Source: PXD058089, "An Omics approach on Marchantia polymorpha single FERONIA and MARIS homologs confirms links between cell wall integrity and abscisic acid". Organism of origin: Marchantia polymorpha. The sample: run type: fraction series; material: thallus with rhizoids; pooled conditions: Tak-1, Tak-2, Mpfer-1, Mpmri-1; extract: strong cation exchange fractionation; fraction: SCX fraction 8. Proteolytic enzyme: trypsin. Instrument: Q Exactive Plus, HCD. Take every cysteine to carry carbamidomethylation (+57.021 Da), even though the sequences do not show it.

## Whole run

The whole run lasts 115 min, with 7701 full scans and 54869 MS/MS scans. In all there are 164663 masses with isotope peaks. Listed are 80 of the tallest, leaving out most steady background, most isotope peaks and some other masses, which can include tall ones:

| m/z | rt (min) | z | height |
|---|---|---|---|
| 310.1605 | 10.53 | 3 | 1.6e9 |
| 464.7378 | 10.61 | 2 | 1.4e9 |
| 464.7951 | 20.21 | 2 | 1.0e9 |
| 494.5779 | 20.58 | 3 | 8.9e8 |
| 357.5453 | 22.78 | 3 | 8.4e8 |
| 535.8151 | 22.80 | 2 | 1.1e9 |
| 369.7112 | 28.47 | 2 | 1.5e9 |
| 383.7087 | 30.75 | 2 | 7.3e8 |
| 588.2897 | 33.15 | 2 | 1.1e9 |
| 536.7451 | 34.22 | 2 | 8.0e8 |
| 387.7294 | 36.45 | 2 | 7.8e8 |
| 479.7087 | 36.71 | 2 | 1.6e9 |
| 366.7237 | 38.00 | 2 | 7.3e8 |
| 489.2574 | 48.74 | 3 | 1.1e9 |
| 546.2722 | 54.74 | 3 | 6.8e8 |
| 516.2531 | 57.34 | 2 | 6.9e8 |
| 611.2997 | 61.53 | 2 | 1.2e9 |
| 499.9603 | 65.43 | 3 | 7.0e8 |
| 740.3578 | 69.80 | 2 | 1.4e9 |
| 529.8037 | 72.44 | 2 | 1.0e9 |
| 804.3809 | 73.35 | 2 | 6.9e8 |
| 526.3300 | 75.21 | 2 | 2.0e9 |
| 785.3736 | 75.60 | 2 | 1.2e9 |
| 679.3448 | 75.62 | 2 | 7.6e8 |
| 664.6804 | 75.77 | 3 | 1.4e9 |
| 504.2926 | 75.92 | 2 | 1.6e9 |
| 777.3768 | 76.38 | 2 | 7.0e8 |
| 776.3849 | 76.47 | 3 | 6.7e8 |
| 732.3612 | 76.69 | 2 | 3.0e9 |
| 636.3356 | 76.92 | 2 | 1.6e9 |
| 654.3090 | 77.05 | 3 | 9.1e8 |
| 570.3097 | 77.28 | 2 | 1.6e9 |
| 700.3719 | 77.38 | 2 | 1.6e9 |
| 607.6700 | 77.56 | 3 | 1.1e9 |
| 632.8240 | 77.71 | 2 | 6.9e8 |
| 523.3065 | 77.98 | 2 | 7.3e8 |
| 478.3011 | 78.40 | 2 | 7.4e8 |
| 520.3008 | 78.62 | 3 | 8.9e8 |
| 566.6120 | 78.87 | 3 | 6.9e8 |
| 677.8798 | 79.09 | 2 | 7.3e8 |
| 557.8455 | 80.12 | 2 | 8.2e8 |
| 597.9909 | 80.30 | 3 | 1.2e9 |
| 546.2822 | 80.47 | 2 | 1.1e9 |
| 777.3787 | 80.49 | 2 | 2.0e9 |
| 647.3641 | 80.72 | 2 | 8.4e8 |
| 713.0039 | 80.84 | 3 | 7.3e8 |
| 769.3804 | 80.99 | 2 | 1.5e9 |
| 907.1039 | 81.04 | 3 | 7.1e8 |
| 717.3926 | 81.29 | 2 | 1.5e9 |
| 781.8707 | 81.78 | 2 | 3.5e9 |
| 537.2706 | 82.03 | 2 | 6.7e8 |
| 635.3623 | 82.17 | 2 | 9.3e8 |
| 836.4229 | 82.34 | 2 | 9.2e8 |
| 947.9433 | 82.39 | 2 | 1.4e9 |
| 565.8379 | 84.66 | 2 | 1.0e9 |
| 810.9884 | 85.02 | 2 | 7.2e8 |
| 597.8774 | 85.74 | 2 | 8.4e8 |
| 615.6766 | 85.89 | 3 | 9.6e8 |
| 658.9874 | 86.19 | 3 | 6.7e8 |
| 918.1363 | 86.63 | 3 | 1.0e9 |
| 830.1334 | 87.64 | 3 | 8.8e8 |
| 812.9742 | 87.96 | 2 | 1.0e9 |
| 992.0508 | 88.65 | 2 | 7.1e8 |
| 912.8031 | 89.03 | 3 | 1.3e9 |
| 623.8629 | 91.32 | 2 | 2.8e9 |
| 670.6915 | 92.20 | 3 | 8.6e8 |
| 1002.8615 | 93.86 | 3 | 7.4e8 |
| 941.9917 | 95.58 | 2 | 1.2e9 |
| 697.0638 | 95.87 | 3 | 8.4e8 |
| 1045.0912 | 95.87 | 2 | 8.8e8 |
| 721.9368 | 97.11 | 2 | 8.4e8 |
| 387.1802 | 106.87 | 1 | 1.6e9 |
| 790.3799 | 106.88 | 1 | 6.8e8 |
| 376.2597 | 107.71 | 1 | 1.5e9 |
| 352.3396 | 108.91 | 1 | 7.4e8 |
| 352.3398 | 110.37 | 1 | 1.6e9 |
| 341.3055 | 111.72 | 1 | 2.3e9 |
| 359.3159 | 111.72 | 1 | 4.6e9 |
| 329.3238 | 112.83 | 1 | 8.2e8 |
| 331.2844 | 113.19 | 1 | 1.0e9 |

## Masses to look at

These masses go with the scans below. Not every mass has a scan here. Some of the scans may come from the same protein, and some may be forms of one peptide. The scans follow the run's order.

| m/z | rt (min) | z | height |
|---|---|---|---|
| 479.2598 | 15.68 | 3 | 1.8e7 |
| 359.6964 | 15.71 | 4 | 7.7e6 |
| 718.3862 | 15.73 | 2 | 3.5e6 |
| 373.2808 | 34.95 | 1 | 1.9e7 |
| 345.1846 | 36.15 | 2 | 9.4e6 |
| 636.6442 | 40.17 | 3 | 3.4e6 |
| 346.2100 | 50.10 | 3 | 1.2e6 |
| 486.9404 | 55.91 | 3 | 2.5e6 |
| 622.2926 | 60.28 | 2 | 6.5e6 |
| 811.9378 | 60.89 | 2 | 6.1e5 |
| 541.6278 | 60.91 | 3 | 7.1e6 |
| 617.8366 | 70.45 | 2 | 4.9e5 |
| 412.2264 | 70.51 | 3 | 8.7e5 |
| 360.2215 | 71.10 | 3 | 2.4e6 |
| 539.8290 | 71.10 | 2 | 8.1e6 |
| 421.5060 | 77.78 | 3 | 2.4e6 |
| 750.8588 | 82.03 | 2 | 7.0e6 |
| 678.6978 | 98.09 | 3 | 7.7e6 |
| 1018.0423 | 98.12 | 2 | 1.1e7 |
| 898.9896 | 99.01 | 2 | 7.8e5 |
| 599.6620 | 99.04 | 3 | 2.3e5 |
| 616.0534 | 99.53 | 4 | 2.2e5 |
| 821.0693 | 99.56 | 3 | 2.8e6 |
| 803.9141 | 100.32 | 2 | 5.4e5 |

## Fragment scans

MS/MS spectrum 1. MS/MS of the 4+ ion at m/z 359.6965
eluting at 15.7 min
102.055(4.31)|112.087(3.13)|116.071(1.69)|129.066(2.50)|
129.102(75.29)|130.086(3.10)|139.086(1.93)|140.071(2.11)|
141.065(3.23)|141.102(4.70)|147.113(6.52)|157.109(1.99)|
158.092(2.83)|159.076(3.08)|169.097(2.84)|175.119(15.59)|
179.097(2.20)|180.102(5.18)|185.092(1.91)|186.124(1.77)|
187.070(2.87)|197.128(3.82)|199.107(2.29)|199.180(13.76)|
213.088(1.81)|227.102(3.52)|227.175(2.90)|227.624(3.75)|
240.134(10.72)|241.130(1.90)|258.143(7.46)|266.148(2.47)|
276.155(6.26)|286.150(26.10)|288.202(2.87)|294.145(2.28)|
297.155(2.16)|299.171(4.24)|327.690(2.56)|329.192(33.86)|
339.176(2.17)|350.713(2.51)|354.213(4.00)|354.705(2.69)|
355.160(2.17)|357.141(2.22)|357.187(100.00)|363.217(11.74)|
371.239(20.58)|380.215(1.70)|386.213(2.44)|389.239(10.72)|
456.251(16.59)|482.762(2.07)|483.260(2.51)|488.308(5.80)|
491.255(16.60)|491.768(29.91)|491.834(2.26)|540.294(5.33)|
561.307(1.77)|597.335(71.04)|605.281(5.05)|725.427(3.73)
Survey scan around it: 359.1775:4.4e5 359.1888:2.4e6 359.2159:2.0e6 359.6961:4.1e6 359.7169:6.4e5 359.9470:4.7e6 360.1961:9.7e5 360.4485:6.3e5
Proposed peptide: REAPAGEKPEPVR
Assignment confidence: near certain
Also possible: none found
Peak assignments:
  175.119 y_1
  371.239 y_3
  186.124 y_3^2+
  597.335 y_5
  299.171 y_5^2+
  725.427 y_6
  363.217 y_6^2+
  456.251 y_8^2+
  491.768 y_9^2+
  540.294 y_10^2+
  286.150 b_2
  357.187 b_3
  179.097 b_3^2+
  227.624 b_4^2+
  157.109 y_1-H2O
  158.092 y_1-NH3
  354.213 y_3-NH3
  483.260 y_4-NH3
  354.705 y_6-NH3^2+
  482.762 y_9-H2O^2+
  339.176 b_3-H2O
  329.192 a_3
  129.066 internal AG
  141.102 internal AP-CO
  159.076 internal GE-CO
  169.097 internal AP
  187.070 internal GE
  197.128 internal PV
  199.107 internal PE-CO
  227.102 internal PE
  240.134 internal APA
  258.143 internal EK
  297.155 internal APAG
  355.160 internal PAGE
  102.055 immonium E
  112.087 immonium R-NH3

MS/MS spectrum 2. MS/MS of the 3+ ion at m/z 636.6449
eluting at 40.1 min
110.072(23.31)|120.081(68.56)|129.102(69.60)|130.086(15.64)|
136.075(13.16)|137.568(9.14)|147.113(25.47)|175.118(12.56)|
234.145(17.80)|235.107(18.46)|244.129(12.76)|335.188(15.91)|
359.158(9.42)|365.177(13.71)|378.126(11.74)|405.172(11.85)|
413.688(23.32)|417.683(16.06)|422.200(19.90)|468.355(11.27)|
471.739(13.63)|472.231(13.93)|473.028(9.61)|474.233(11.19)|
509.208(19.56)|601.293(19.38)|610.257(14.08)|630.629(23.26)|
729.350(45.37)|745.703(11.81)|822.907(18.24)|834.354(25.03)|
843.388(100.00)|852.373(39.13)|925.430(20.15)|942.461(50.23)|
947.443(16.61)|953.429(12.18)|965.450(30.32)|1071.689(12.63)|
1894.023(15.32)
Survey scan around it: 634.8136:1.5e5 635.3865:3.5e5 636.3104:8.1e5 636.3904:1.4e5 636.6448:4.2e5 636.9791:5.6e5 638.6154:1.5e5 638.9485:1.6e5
Proposed peptide: FDDKTGTSIVNGAHETSK at M+1
Assignment confidence: near certain
Also possible: none found
Peak assignments:
  147.113 y_1
  234.145 y_2
  335.188 y_3
  601.293 y_5
  729.350 y_7
  365.177 y_7^2+
  843.388 y_8
  422.200 y_8^2+
  942.461 y_9
  471.739 y_9^2+
  822.907 y_16^2+
  378.126 b_3
  852.373 b_8
  965.450 b_9
  129.102 y_1-H2O
  130.086 y_1-NH3
  413.688 y_8-NH3^2+
  925.430 y_9-NH3
  834.354 b_8-H2O
  417.683 b_8-H2O^2+
  947.443 b_9-H2O
  474.233 b_9-H2O^2+
  235.107 a_2
  630.629 precursor-NH3^3+
  244.129 internal DK
  359.158 internal DDK
  110.072 immonium H
  120.081 immonium F

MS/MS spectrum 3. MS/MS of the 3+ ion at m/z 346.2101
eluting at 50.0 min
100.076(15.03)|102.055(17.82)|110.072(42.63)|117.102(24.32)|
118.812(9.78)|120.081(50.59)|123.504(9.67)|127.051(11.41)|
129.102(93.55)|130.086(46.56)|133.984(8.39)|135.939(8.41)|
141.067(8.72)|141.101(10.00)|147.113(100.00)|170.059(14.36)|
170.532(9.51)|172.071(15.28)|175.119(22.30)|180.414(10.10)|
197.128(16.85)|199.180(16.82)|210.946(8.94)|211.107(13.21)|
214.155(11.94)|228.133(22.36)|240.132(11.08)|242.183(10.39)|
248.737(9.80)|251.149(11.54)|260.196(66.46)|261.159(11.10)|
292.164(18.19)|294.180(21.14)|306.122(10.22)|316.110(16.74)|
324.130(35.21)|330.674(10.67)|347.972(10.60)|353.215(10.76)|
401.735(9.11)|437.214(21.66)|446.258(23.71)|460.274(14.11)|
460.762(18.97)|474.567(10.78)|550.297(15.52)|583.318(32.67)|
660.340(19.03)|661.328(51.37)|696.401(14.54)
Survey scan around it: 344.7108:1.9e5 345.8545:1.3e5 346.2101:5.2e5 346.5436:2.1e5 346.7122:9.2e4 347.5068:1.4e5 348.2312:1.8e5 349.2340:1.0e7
Proposed peptide: VQLLHADLK
Assignment confidence: near certain
Also possible: none found
Peak assignments:
  147.113 y_1
  260.196 y_2
  446.258 y_4
  583.318 y_5
  292.164 y_5^2+
  696.401 y_6
  228.133 b_2
  129.102 y_1-H2O
  130.086 y_1-NH3
  242.183 y_2-H2O
  460.274 y_8-H2O^2+
  460.762 y_8-NH3^2+
  211.107 b_2-NH3
  324.130 internal HAD
  437.214 internal LHAD
  110.072 immonium H

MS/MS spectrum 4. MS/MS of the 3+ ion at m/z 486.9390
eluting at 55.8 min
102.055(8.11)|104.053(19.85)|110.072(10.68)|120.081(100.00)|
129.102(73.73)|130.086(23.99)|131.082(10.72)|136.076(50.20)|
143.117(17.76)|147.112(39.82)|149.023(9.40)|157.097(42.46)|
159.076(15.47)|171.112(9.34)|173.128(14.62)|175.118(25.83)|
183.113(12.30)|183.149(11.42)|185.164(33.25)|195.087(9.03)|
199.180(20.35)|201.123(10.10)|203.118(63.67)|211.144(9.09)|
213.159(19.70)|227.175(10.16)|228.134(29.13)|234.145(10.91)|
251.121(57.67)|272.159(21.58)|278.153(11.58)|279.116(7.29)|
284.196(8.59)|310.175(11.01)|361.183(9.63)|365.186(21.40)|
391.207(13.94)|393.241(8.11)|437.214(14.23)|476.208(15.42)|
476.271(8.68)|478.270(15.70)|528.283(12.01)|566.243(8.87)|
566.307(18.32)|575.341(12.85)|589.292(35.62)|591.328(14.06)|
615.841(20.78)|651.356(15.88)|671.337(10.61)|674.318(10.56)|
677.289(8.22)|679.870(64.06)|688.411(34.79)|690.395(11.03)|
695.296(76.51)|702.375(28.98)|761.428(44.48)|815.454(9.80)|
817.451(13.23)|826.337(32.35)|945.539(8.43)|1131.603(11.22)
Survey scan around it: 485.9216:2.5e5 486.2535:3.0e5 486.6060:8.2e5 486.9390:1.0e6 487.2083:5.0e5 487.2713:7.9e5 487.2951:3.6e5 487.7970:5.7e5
Proposed peptide: GHPVPEGPIVLESK
Assignment confidence: very likely
Also possible: none found
Peak assignments:
  147.112 y_1
  234.145 y_2
  476.271 y_4
  575.341 y_5
  393.241 y_7^2+
  195.087 b_2
  391.207 b_4
  674.318 b_7
  129.102 y_1-H2O
  130.086 y_1-NH3
  102.055 immonium E
  110.072 immonium H
Probable co-eluting peptide: VGAVGEKEPILSMK (3+), giving b_2 157.097, b_3 228.134, y_2 278.153, y_3 365.186, y_4 478.270, y_7 817.451, y_8 945.539, y_10 1131.603

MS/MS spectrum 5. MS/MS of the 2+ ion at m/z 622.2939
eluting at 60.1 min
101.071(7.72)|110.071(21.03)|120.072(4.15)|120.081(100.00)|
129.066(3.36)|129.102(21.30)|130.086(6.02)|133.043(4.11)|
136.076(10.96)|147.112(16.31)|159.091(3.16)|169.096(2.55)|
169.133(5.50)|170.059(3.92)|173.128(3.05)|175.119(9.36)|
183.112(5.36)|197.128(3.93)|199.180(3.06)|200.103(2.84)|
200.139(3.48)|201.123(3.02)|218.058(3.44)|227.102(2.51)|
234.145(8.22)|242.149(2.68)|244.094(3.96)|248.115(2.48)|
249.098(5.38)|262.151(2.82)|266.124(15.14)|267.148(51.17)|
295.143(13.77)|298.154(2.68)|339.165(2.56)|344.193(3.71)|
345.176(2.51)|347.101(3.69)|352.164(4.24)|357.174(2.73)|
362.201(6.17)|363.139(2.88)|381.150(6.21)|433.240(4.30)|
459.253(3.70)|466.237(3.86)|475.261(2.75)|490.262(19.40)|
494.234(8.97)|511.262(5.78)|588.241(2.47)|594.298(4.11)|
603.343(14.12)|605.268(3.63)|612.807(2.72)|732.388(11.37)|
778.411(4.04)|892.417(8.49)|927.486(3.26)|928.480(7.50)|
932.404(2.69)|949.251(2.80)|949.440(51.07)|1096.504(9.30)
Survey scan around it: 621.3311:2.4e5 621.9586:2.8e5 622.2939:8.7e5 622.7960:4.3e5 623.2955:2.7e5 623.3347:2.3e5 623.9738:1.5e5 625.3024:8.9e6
Proposed peptide: FFGCELGAQSK
Assignment confidence: near certain
Also possible: none found
Peak assignments:
  147.112 y_1
  234.145 y_2
  362.201 y_3
  433.240 y_4
  490.262 y_5
  603.343 y_6
  732.388 y_7
  892.417 y_8
  949.440 y_9
  1096.504 y_10
  295.143 b_2
  352.164 b_3
  129.102 y_1-H2O
  130.086 y_1-NH3
  344.193 y_3-H2O
  345.176 y_3-NH3
  932.404 y_9-NH3
  267.148 a_2
  129.066 internal GA
  200.103 internal AQ
  218.058 internal GC
  242.149 internal LGA
  347.101 internal GCE
  101.071 immonium Q
  120.081 immonium F
  133.043 immonium C(cam)

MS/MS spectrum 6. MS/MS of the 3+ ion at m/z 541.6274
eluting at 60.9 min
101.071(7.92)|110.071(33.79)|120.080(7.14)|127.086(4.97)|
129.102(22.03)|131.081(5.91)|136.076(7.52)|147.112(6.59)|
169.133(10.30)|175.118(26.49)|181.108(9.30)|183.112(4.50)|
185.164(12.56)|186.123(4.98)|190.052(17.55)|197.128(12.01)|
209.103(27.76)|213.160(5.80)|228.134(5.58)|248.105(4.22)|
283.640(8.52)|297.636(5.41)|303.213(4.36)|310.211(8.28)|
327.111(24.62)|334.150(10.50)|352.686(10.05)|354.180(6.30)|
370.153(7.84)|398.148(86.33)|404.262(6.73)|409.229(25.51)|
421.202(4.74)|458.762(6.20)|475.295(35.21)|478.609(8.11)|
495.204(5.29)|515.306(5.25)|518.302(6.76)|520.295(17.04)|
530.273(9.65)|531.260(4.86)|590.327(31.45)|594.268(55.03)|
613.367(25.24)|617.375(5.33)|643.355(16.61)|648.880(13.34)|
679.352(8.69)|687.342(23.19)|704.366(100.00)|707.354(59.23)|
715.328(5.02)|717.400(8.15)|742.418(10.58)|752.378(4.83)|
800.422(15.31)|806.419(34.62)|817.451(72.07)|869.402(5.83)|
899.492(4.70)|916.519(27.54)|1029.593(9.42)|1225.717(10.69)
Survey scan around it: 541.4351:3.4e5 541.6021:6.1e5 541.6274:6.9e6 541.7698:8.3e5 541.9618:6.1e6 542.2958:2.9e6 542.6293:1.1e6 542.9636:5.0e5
Proposed peptide: [Acetyl]-M[Oxidation]HAPVLVLNDATKR
Assignment confidence: near certain
Also possible: none found
Peak assignments:
  175.118 y_1
  303.213 y_2
  404.262 y_3
  475.295 y_4
  590.327 y_5
  704.366 y_6
  352.686 y_6^2+
  817.451 y_7
  409.229 y_7^2+
  916.519 y_8
  458.762 y_8^2+
  1029.593 y_9
  515.306 y_9^2+
  1225.717 y_11
  613.367 y_11^2+
  648.880 y_12^2+
  478.609 y_13^3+
  190.052 b_1
  327.111 b_2
  398.148 b_3
  495.204 b_4
  248.105 b_4^2+
  594.268 b_5
  297.636 b_5^2+
  707.354 b_6
  354.180 b_6^2+
  806.419 b_7
  687.342 y_6-NH3
  800.422 y_7-NH3
  899.492 y_8-NH3
  334.150 b_3-CH4SO
  530.273 b_5-CH4SO
  643.355 b_6-CH4SO
  742.418 b_7-CH4SO
  370.153 a_3
  520.295 precursor-CH4SO^3+
  169.133 internal PV-CO
  181.108 internal HA-CO
  185.164 internal VL-CO
  197.128 internal PV
  209.103 internal HA
  213.160 internal VL
  228.134 internal LN
  310.211 internal PVL
  110.071 immonium H

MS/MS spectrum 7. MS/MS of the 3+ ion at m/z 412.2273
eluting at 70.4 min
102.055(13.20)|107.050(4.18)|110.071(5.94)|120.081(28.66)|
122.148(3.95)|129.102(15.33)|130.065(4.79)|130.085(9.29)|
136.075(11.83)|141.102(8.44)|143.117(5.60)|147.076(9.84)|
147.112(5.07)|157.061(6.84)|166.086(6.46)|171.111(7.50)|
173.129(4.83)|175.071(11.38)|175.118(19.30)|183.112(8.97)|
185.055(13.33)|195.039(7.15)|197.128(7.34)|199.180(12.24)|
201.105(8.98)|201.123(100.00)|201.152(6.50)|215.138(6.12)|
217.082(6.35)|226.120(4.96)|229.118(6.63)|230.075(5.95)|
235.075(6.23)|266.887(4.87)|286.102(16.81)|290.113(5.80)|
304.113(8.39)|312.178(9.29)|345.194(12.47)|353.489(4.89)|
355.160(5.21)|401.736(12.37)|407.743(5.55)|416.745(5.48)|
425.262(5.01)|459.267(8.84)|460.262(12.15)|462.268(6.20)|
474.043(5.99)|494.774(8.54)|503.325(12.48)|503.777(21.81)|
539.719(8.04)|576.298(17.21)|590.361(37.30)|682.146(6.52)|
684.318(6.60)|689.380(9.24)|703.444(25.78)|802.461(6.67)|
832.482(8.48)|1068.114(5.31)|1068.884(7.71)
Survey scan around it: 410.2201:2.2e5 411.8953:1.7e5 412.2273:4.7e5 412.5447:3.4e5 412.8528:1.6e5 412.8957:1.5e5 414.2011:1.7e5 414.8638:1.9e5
Proposed peptide: DLSSELSSLRK
Assignment confidence: near certain
Also possible: none found
Peak assignments:
  147.112 y_1
  503.325 y_4
  590.361 y_5
  703.444 y_6
  832.482 y_7
  416.745 y_7^2+
  460.262 y_8^2+
  503.777 y_9^2+
  229.118 b_2
  129.102 y_1-H2O
  130.085 y_1-NH3
  407.743 y_7-H2O^2+
  494.774 y_9-H2O^2+
  201.123 a_2
  286.102 internal SSE-H2O
  304.113 internal SSE
  102.055 immonium E

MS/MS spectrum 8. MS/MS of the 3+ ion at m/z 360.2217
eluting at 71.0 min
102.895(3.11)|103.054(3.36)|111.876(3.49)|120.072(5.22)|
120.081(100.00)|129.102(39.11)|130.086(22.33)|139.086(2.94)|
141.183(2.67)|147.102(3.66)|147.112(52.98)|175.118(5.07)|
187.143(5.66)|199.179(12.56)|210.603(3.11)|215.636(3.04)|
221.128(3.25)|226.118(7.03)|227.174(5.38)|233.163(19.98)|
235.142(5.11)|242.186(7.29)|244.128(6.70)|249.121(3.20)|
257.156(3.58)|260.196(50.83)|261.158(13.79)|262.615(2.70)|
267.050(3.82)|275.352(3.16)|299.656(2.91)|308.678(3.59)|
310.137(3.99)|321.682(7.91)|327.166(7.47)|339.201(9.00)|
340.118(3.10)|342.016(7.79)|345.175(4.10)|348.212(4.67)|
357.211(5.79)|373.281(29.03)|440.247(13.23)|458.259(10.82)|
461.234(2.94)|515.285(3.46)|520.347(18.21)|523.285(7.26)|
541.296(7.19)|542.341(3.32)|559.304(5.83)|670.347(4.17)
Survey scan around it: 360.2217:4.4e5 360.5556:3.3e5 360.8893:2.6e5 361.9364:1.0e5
Proposed peptide: DKLTTFILK
Assignment confidence: near certain
Also possible: none found
Peak assignments:
  147.112 y_1
  260.196 y_2
  373.281 y_3
  187.143 y_3^2+
  520.347 y_4
  244.128 b_2
  357.211 b_3
  458.259 b_4
  559.304 b_5
  129.102 y_1-H2O
  130.086 y_1-NH3
  242.186 y_2-H2O
  226.118 b_2-H2O
  339.201 b_3-H2O
  440.247 b_4-H2O
  541.296 b_5-H2O
  345.175 b_6-NH3^2+
  199.179 internal IL-CO
  221.128 internal TF-CO
  227.174 internal IL
  233.163 internal FI-CO
  249.121 internal TF
  261.158 internal FI
  120.081 immonium F

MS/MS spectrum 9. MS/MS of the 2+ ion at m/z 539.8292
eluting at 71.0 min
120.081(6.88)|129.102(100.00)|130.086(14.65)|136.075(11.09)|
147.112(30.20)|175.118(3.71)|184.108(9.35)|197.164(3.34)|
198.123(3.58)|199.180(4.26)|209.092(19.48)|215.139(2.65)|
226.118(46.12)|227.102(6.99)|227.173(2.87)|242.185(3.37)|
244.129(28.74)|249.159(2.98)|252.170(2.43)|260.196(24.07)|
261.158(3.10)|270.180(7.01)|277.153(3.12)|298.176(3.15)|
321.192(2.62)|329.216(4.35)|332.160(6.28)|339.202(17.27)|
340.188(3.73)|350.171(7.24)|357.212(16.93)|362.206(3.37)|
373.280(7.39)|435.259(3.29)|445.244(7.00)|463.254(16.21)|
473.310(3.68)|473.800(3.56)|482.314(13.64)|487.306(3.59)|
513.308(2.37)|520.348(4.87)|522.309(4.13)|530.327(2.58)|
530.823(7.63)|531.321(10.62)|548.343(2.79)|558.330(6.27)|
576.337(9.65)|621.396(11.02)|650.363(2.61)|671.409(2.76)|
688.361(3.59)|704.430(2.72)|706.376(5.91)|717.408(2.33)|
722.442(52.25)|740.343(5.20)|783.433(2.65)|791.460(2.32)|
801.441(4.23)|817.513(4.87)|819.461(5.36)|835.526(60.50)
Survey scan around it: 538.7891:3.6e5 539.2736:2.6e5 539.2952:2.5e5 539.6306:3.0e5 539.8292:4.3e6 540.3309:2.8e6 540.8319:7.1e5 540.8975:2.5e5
Same neutral mass as scan 8, in a different charge state and at about the same time. Recurring here: that scan's b_2, b_3, y_1, y_2, y_3 and y_4.
Proposed peptide: DKLTTFILK
Assignment confidence: near certain
Also possible: none found
Peak assignments:
  147.112 y_1
  260.196 y_2
  373.280 y_3
  520.348 y_4
  621.396 y_5
  722.442 y_6
  835.526 y_7
  482.314 y_8^2+
  244.129 b_2
  357.212 b_3
  706.376 b_6
  819.461 b_7
  129.102 y_1-H2O
  130.086 y_1-NH3
  242.185 y_2-H2O
  704.430 y_6-H2O
  817.513 y_7-H2O
  473.310 y_8-H2O^2+
  473.800 y_8-NH3^2+
  226.118 b_2-H2O
  227.102 b_2-NH3
  339.202 b_3-H2O
  340.188 b_3-NH3
  688.361 b_6-H2O
  801.441 b_7-H2O
  329.216 a_3
  791.460 a_7
  530.823 precursor-H2O^2+
  199.180 internal IL-CO
  215.139 internal LT
  227.173 internal IL
  261.158 internal FI
  332.160 internal TTF-H2O
  350.171 internal TTF
  362.206 internal TFI
  463.254 internal LTTF
  120.081 immonium F

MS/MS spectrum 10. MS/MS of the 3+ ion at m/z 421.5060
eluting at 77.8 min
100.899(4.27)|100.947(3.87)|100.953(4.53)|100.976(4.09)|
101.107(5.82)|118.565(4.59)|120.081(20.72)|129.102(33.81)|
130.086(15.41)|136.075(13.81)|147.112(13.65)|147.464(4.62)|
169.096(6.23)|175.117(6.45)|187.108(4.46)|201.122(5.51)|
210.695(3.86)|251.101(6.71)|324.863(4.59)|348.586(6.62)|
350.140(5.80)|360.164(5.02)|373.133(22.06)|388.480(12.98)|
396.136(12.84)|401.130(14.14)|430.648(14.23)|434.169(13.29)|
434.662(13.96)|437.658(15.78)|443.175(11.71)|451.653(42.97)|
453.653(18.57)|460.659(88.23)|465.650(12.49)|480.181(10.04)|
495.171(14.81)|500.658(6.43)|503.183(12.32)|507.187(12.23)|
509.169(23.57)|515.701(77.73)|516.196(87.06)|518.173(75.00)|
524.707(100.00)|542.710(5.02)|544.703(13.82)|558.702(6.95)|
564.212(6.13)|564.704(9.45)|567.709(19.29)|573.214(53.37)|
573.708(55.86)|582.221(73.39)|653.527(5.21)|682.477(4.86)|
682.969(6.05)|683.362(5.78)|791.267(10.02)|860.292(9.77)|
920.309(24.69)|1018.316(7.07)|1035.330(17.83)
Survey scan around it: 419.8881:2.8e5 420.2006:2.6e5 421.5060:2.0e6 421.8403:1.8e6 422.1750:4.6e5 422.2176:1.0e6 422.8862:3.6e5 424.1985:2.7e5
Proposed peptide: unidentified

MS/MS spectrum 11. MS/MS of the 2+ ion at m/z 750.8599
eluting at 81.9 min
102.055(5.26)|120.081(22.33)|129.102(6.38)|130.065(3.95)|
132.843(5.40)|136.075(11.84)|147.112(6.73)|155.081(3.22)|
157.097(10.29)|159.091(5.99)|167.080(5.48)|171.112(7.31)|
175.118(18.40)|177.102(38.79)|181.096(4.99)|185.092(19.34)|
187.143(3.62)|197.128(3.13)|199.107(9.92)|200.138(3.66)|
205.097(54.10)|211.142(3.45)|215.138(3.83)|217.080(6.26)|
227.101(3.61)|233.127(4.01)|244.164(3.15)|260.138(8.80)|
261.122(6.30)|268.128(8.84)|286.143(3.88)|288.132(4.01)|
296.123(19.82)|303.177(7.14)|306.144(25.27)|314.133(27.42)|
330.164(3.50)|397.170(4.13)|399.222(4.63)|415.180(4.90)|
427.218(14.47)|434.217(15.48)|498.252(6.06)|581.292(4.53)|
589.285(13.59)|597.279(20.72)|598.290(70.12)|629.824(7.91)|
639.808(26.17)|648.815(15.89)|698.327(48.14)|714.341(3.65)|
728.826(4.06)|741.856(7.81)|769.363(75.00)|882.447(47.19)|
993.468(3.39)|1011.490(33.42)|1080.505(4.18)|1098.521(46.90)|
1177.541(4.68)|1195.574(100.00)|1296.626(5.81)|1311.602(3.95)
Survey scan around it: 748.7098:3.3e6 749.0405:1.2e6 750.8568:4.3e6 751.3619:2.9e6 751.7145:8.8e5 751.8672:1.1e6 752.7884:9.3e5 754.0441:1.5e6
Proposed peptide: GFTPSELATYMQR
Assignment confidence: near certain
Also possible: none found
Peak assignments:
  175.118 y_1
  303.177 y_2
  434.217 y_3
  597.279 y_4
  698.327 y_5
  769.363 y_6
  882.447 y_7
  1011.490 y_8
  1098.521 y_9
  1195.574 y_10
  598.290 y_10^2+
  1296.626 y_11
  648.815 y_11^2+
  205.097 b_2
  306.144 b_3
  1080.505 y_9-H2O
  589.285 y_10-H2O^2+
  639.808 y_11-H2O^2+
  288.132 b_3-H2O
  714.341 b_7-H2O
  177.102 a_2
  741.856 precursor-H2O^2+
  157.097 internal PS-CO
  167.080 internal PS-H2O
  171.112 internal TP-CO
  181.096 internal TP-H2O
  185.092 internal PS
  199.107 internal TP
  217.080 internal SE
  296.123 internal PSE-H2O
  314.133 internal PSE
  330.164 internal SEL
  415.180 internal TPSE
  427.218 internal PSEL
  498.252 internal PSELA
  102.055 immonium E
  120.081 immonium F
  136.075 immonium Y

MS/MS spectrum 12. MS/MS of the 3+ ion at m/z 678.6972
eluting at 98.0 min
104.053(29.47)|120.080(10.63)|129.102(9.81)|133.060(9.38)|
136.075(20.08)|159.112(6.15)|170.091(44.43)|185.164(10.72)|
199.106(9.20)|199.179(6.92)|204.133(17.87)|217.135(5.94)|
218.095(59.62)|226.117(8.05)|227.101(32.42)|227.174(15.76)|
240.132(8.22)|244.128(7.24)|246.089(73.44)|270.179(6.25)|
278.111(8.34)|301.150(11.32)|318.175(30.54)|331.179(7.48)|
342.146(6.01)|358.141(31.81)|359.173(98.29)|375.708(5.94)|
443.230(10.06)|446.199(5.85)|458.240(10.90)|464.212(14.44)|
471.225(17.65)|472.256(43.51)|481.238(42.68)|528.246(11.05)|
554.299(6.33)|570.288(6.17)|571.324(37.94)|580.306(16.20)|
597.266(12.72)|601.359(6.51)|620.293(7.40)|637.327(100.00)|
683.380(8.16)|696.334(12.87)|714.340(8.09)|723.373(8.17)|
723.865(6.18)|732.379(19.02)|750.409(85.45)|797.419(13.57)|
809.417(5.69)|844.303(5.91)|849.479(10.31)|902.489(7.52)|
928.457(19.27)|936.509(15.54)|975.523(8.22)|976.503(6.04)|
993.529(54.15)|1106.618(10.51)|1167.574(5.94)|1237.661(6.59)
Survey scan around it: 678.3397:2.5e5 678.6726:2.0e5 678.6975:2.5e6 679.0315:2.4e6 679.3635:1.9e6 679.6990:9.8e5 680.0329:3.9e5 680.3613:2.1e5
Proposed peptide: NMIIVPEMIGSVIGVYNGK
Assignment confidence: near certain
Also possible: none found
Peak assignments:
  204.133 y_2
  318.175 y_3
  481.238 y_4
  580.306 y_5
  637.327 y_6
  750.409 y_7
  375.708 y_7^2+
  849.479 y_8
  936.509 y_9
  993.529 y_10
  1106.618 y_11
  1237.661 y_12
  732.379 y_14^2+
  246.089 b_2
  359.173 b_3
  472.256 b_4
  571.324 b_5
  797.419 b_7
  928.457 b_8
  129.102 y_1-H2O
  301.150 y_3-NH3
  464.212 y_4-NH3
  975.523 y_10-H2O
  976.503 y_10-NH3
  723.373 y_14-H2O^2+
  723.865 y_14-NH3^2+
  342.146 b_3-NH3
  554.299 b_5-NH3
  1167.574 b_11-H2O
  218.095 a_2
  331.179 a_3
  199.106 internal PE-CO
  199.179 internal II-CO
  226.117 internal GSV-H2O
  227.101 internal PE
  227.174 internal II
  244.128 internal GSV
  270.179 internal VIG
  278.111 internal YN
  358.141 internal PEM
  471.225 internal PEMI
  528.246 internal PEMIG
  104.053 immonium M
  136.075 immonium Y

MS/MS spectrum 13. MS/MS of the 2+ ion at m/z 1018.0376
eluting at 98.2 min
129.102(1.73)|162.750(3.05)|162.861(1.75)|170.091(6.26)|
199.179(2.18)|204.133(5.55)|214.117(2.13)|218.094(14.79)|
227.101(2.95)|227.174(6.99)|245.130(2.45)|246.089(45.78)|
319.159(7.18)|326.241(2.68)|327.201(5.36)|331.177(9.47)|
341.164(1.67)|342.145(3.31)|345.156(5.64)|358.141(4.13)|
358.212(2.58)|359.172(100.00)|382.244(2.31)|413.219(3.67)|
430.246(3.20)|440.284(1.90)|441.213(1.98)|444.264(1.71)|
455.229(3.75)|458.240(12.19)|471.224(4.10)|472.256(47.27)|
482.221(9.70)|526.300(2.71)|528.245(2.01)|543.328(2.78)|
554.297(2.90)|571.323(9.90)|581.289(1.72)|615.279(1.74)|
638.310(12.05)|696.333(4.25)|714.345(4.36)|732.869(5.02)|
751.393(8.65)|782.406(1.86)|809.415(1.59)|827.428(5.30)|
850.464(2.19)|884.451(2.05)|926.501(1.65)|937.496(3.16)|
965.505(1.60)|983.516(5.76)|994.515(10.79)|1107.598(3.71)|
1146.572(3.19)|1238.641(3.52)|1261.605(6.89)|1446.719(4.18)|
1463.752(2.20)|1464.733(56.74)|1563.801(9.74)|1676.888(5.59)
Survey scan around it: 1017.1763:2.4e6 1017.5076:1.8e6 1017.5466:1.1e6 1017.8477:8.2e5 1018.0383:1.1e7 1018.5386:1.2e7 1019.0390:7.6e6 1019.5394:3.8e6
Against scan 12, this peptide measures about 0.99 Da heavier. The peaks in common include scan 12's b_2, b_3, b_4, b_5 and y_2. Moved by the same mass: that scan's y_3 to 319.159, y_4 to 482.221, y_5 to 581.289, y_6 to 638.310, y_7 to 751.393.
Proposed peptide: NMIIVPEMIGSVIGVYN[Deamidated]GK
Assignment confidence: near certain
Also possible: none found
Peak assignments:
  204.133 y_2
  319.159 y_3
  482.221 y_4
  581.289 y_5
  638.310 y_6
  751.393 y_7
  850.464 y_8
  937.496 y_9
  994.515 y_10
  1107.598 y_11
  554.297 y_11^2+
  1238.641 y_12
  1464.733 y_14
  732.869 y_14^2+
  1563.801 y_15
  782.406 y_15^2+
  1676.888 y_16
  246.089 b_2
  359.172 b_3
  472.256 b_4
  571.323 b_5
  129.102 y_1-H2O
  1446.719 y_14-H2O
  341.164 b_3-H2O
  342.145 b_3-NH3
  455.229 b_4-NH3
  218.094 a_2
  331.177 a_3
  444.264 a_4
  543.328 a_5
  199.179 internal II-CO
  227.101 internal PE
  227.174 internal II
  245.130 internal MI
  326.241 internal IIV
  358.141 internal PEM
  358.212 internal MII
  471.224 internal PEMI
  528.245 internal PEMIG
  615.279 internal PEMIGS

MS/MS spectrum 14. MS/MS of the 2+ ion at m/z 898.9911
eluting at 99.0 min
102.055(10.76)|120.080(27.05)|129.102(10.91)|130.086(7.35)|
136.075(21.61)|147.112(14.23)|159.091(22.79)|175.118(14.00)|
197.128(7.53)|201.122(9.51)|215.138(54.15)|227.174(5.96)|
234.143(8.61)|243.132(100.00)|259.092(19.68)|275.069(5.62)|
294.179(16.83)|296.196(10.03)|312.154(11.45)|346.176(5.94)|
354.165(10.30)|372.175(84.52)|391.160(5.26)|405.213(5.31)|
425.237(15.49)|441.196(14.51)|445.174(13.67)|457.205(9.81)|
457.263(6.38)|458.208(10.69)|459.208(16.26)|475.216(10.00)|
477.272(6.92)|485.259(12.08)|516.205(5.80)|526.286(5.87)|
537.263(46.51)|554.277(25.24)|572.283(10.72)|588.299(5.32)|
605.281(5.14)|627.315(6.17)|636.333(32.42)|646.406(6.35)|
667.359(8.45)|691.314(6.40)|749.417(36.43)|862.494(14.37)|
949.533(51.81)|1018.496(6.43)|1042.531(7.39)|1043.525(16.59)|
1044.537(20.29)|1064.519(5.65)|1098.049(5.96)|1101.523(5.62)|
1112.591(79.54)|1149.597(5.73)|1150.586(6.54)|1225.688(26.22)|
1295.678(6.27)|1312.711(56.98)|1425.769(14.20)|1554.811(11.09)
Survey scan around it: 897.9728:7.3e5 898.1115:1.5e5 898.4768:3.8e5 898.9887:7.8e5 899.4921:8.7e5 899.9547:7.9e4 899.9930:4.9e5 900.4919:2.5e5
Proposed peptide: LEELSLYSILVNEFK
Assignment confidence: near certain
Also possible: none found
Peak assignments:
  147.112 y_1
  294.179 y_2
  537.263 y_4
  636.333 y_5
  749.417 y_6
  862.494 y_7
  949.533 y_8
  1112.591 y_9
  1225.688 y_10
  1312.711 y_11
  243.132 b_2
  372.175 b_3
  485.259 b_4
  572.283 b_5
  129.102 y_1-H2O
  130.086 y_1-NH3
  405.213 y_3-H2O
  1295.678 y_11-NH3
  354.165 b_3-H2O
  554.277 b_5-H2O
  667.359 b_6-H2O
  215.138 a_2
  457.263 a_4
  201.122 internal LS
  227.174 internal IL
  259.092 internal EE
  391.160 internal NEF
  459.208 internal EELS
  477.272 internal LSLY
  102.055 immonium E
  120.080 immonium F
  136.075 immonium Y

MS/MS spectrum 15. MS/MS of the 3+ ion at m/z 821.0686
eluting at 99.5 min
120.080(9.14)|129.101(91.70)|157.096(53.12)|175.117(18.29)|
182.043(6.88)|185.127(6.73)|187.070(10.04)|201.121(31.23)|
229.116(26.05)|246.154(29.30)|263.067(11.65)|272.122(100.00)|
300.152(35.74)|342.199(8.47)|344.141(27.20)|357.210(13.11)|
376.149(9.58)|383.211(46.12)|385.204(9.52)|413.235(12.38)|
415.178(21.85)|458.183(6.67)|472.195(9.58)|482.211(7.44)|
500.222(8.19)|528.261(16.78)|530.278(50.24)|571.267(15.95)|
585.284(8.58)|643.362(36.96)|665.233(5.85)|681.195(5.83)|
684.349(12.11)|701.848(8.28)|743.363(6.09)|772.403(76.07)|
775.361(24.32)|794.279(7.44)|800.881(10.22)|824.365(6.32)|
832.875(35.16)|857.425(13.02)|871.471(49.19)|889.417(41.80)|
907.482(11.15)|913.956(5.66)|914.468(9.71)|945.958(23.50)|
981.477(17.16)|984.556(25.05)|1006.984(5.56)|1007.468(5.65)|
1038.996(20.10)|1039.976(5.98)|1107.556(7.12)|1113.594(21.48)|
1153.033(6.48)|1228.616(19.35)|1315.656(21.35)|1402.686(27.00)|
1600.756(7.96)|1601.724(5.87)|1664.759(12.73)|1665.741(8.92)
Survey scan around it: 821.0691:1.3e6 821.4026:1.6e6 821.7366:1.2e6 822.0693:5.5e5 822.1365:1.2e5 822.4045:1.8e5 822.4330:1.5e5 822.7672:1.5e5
Proposed peptide: GVDLDALLDM[Oxidation]SSDELVELFHAR
Assignment confidence: near certain
Also possible: none found
Peak assignments:
  175.117 y_1
  246.154 y_2
  383.211 y_3
  530.278 y_4
  643.362 y_5
  772.403 y_6
  871.471 y_7
  984.556 y_8
  1113.594 y_9
  1228.616 y_10
  1315.656 y_11
  1402.686 y_12
  701.848 y_12^2+
  775.361 y_13^2+
  832.875 y_14^2+
  889.417 y_15^2+
  945.958 y_16^2+
  981.477 y_17^2+
  1038.996 y_18^2+
  1153.033 y_20^2+
  157.096 b_2
  272.122 b_3
  385.204 b_4
  571.267 b_6
  684.349 b_7
  743.363 y_13-CH4SO^2+
  1600.756 y_14-CH4SO
  800.881 y_14-CH4SO^2+
  824.365 y_14-NH3^2+
  913.956 y_16-CH4SO^2+
  1006.984 y_18-CH4SO^2+
  129.101 a_2
  357.210 a_4
  185.127 internal AL
  187.070 internal DA
  201.121 internal DL-CO
  229.116 internal DL
  263.067 internal DM[Oxidation]
  300.152 internal LDA
  342.199 internal LLD
  344.141 internal DLD
  376.149 internal LDM[Oxidation]
  413.235 internal LDAL
  415.178 internal DLDA
  120.080 immonium F

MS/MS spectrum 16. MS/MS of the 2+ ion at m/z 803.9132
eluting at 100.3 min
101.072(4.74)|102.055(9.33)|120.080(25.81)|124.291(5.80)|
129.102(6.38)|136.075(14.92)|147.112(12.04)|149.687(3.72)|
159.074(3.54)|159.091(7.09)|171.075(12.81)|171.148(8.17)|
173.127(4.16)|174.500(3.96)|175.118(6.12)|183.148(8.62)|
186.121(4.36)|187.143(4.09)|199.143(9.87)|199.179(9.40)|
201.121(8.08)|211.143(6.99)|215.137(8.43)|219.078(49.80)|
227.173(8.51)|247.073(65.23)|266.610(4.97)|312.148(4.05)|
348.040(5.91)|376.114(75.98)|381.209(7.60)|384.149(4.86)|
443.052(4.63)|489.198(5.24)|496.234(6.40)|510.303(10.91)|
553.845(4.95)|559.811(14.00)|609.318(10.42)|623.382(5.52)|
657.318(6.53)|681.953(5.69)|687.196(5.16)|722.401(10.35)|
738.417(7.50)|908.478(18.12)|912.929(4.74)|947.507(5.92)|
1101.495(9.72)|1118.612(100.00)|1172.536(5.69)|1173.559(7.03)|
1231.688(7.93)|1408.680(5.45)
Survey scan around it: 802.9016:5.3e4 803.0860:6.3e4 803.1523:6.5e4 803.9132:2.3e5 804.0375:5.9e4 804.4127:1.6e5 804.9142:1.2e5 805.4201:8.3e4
Proposed peptide: DMELPLWLIDSFK
Assignment confidence: near certain
Also possible: none found
Peak assignments:
  147.112 y_1
  381.209 y_3
  496.234 y_4
  609.318 y_5
  722.401 y_6
  908.478 y_7
  1118.612 y_9
  559.811 y_9^2+
  1231.688 y_10
  247.073 b_2
  376.114 b_3
  489.198 b_4
  129.102 y_1-H2O
  219.078 a_2
  183.148 internal LP-CO
  199.179 internal LI-CO
  211.143 internal LP
  227.173 internal LI
  510.303 internal LPLW
  623.382 internal PLWLI
  102.055 immonium E
  120.080 immonium F
  159.091 immonium W

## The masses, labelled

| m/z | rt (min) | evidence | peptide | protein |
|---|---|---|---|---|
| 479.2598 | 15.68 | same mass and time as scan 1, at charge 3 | REAPAGEKPEPVR | 40S ribosomal protein S15 (A0AAF6B0Y3) |
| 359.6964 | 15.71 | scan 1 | REAPAGEKPEPVR | 40S ribosomal protein S15 (A0AAF6B0Y3) |
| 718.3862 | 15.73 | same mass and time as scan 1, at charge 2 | REAPAGEKPEPVR | 40S ribosomal protein S15 (A0AAF6B0Y3) |
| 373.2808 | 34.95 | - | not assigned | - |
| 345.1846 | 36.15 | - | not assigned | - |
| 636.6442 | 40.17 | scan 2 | FDDKTGTSIVNGAHETSK at M+1 | W2 domain-containing protein (A0A2R6X2S3) |
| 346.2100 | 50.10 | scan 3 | VQLLHADLK | Uncharacterized protein (A0A176VQB0) |
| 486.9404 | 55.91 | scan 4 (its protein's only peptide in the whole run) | GHPVPEGPIVLESK | Oxysterol-binding protein (A0AAF6B6L3) (rests on one peptide) |
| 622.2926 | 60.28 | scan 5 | FFGCELGAQSK | W2 domain-containing protein (A0A2R6X2S3) |
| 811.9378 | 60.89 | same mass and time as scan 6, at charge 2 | [Acetyl]-M[Oxidation]HAPVLVLNDATKR | T-complex protein 1 subunit gamma (A0AAF6BZI4) |
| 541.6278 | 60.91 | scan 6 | [Acetyl]-M[Oxidation]HAPVLVLNDATKR | T-complex protein 1 subunit gamma (A0AAF6BZI4) |
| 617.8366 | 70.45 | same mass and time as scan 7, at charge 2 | DLSSELSSLRK | Uncharacterized protein (A0A176VQB0) |
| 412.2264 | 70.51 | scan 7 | DLSSELSSLRK | Uncharacterized protein (A0A176VQB0) |
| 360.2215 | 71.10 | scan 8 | DKLTTFILK | W2 domain-containing protein (A0A2R6X2S3) |
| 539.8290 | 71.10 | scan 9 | DKLTTFILK | W2 domain-containing protein (A0A2R6X2S3) |
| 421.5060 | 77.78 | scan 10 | not assigned | - |
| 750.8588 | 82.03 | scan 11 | GFTPSELATYMQR | W2 domain-containing protein (A0A2R6X2S3) |
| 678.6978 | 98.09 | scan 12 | NMIIVPEMIGSVIGVYNGK | 40S ribosomal protein S15 (A0AAF6B0Y3) |
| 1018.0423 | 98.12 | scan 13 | NMIIVPEMIGSVIGVYN[Deamidated]GK | 40S ribosomal protein S15 (A0AAF6B0Y3) |
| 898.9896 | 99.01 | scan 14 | LEELSLYSILVNEFK | W2 domain-containing protein (A0A2R6X2S3) |
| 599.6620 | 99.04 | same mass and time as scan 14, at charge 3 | LEELSLYSILVNEFK | W2 domain-containing protein (A0A2R6X2S3) |
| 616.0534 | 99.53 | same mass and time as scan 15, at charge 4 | GVDLDALLDM[Oxidation]SSDELVELFHAR | 40S ribosomal protein S15 (A0AAF6B0Y3) |
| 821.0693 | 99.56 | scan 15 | GVDLDALLDM[Oxidation]SSDELVELFHAR | 40S ribosomal protein S15 (A0AAF6B0Y3) |
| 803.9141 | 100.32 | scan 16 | DMELPLWLIDSFK | Uncharacterized protein (A0A176VQB0) |

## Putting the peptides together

- Scans 1, 12, 13 and 15: 3 peptides of 40S ribosomal protein S15 (Mp_3g15000, A0AAF6B0Y3). These scans cover residues 85-106, 131-143 and 148-166 of its 211 residues.
- Scans 2, 5, 8, 9, 11 and 14: 5 peptides of W2 domain-containing protein (MARPO_0040s0085, A0A2R6X2S3). These scans cover residues 58-86, 136-144, 292-306 and 312-324 of its 450 residues.
- Scans 3, 7 and 16: 3 peptides of Uncharacterized protein (AXG93_496s1330, A0A176VQB0). These scans cover residues 150-160, 1239-1247 and 1392-1404 of its 1549 residues.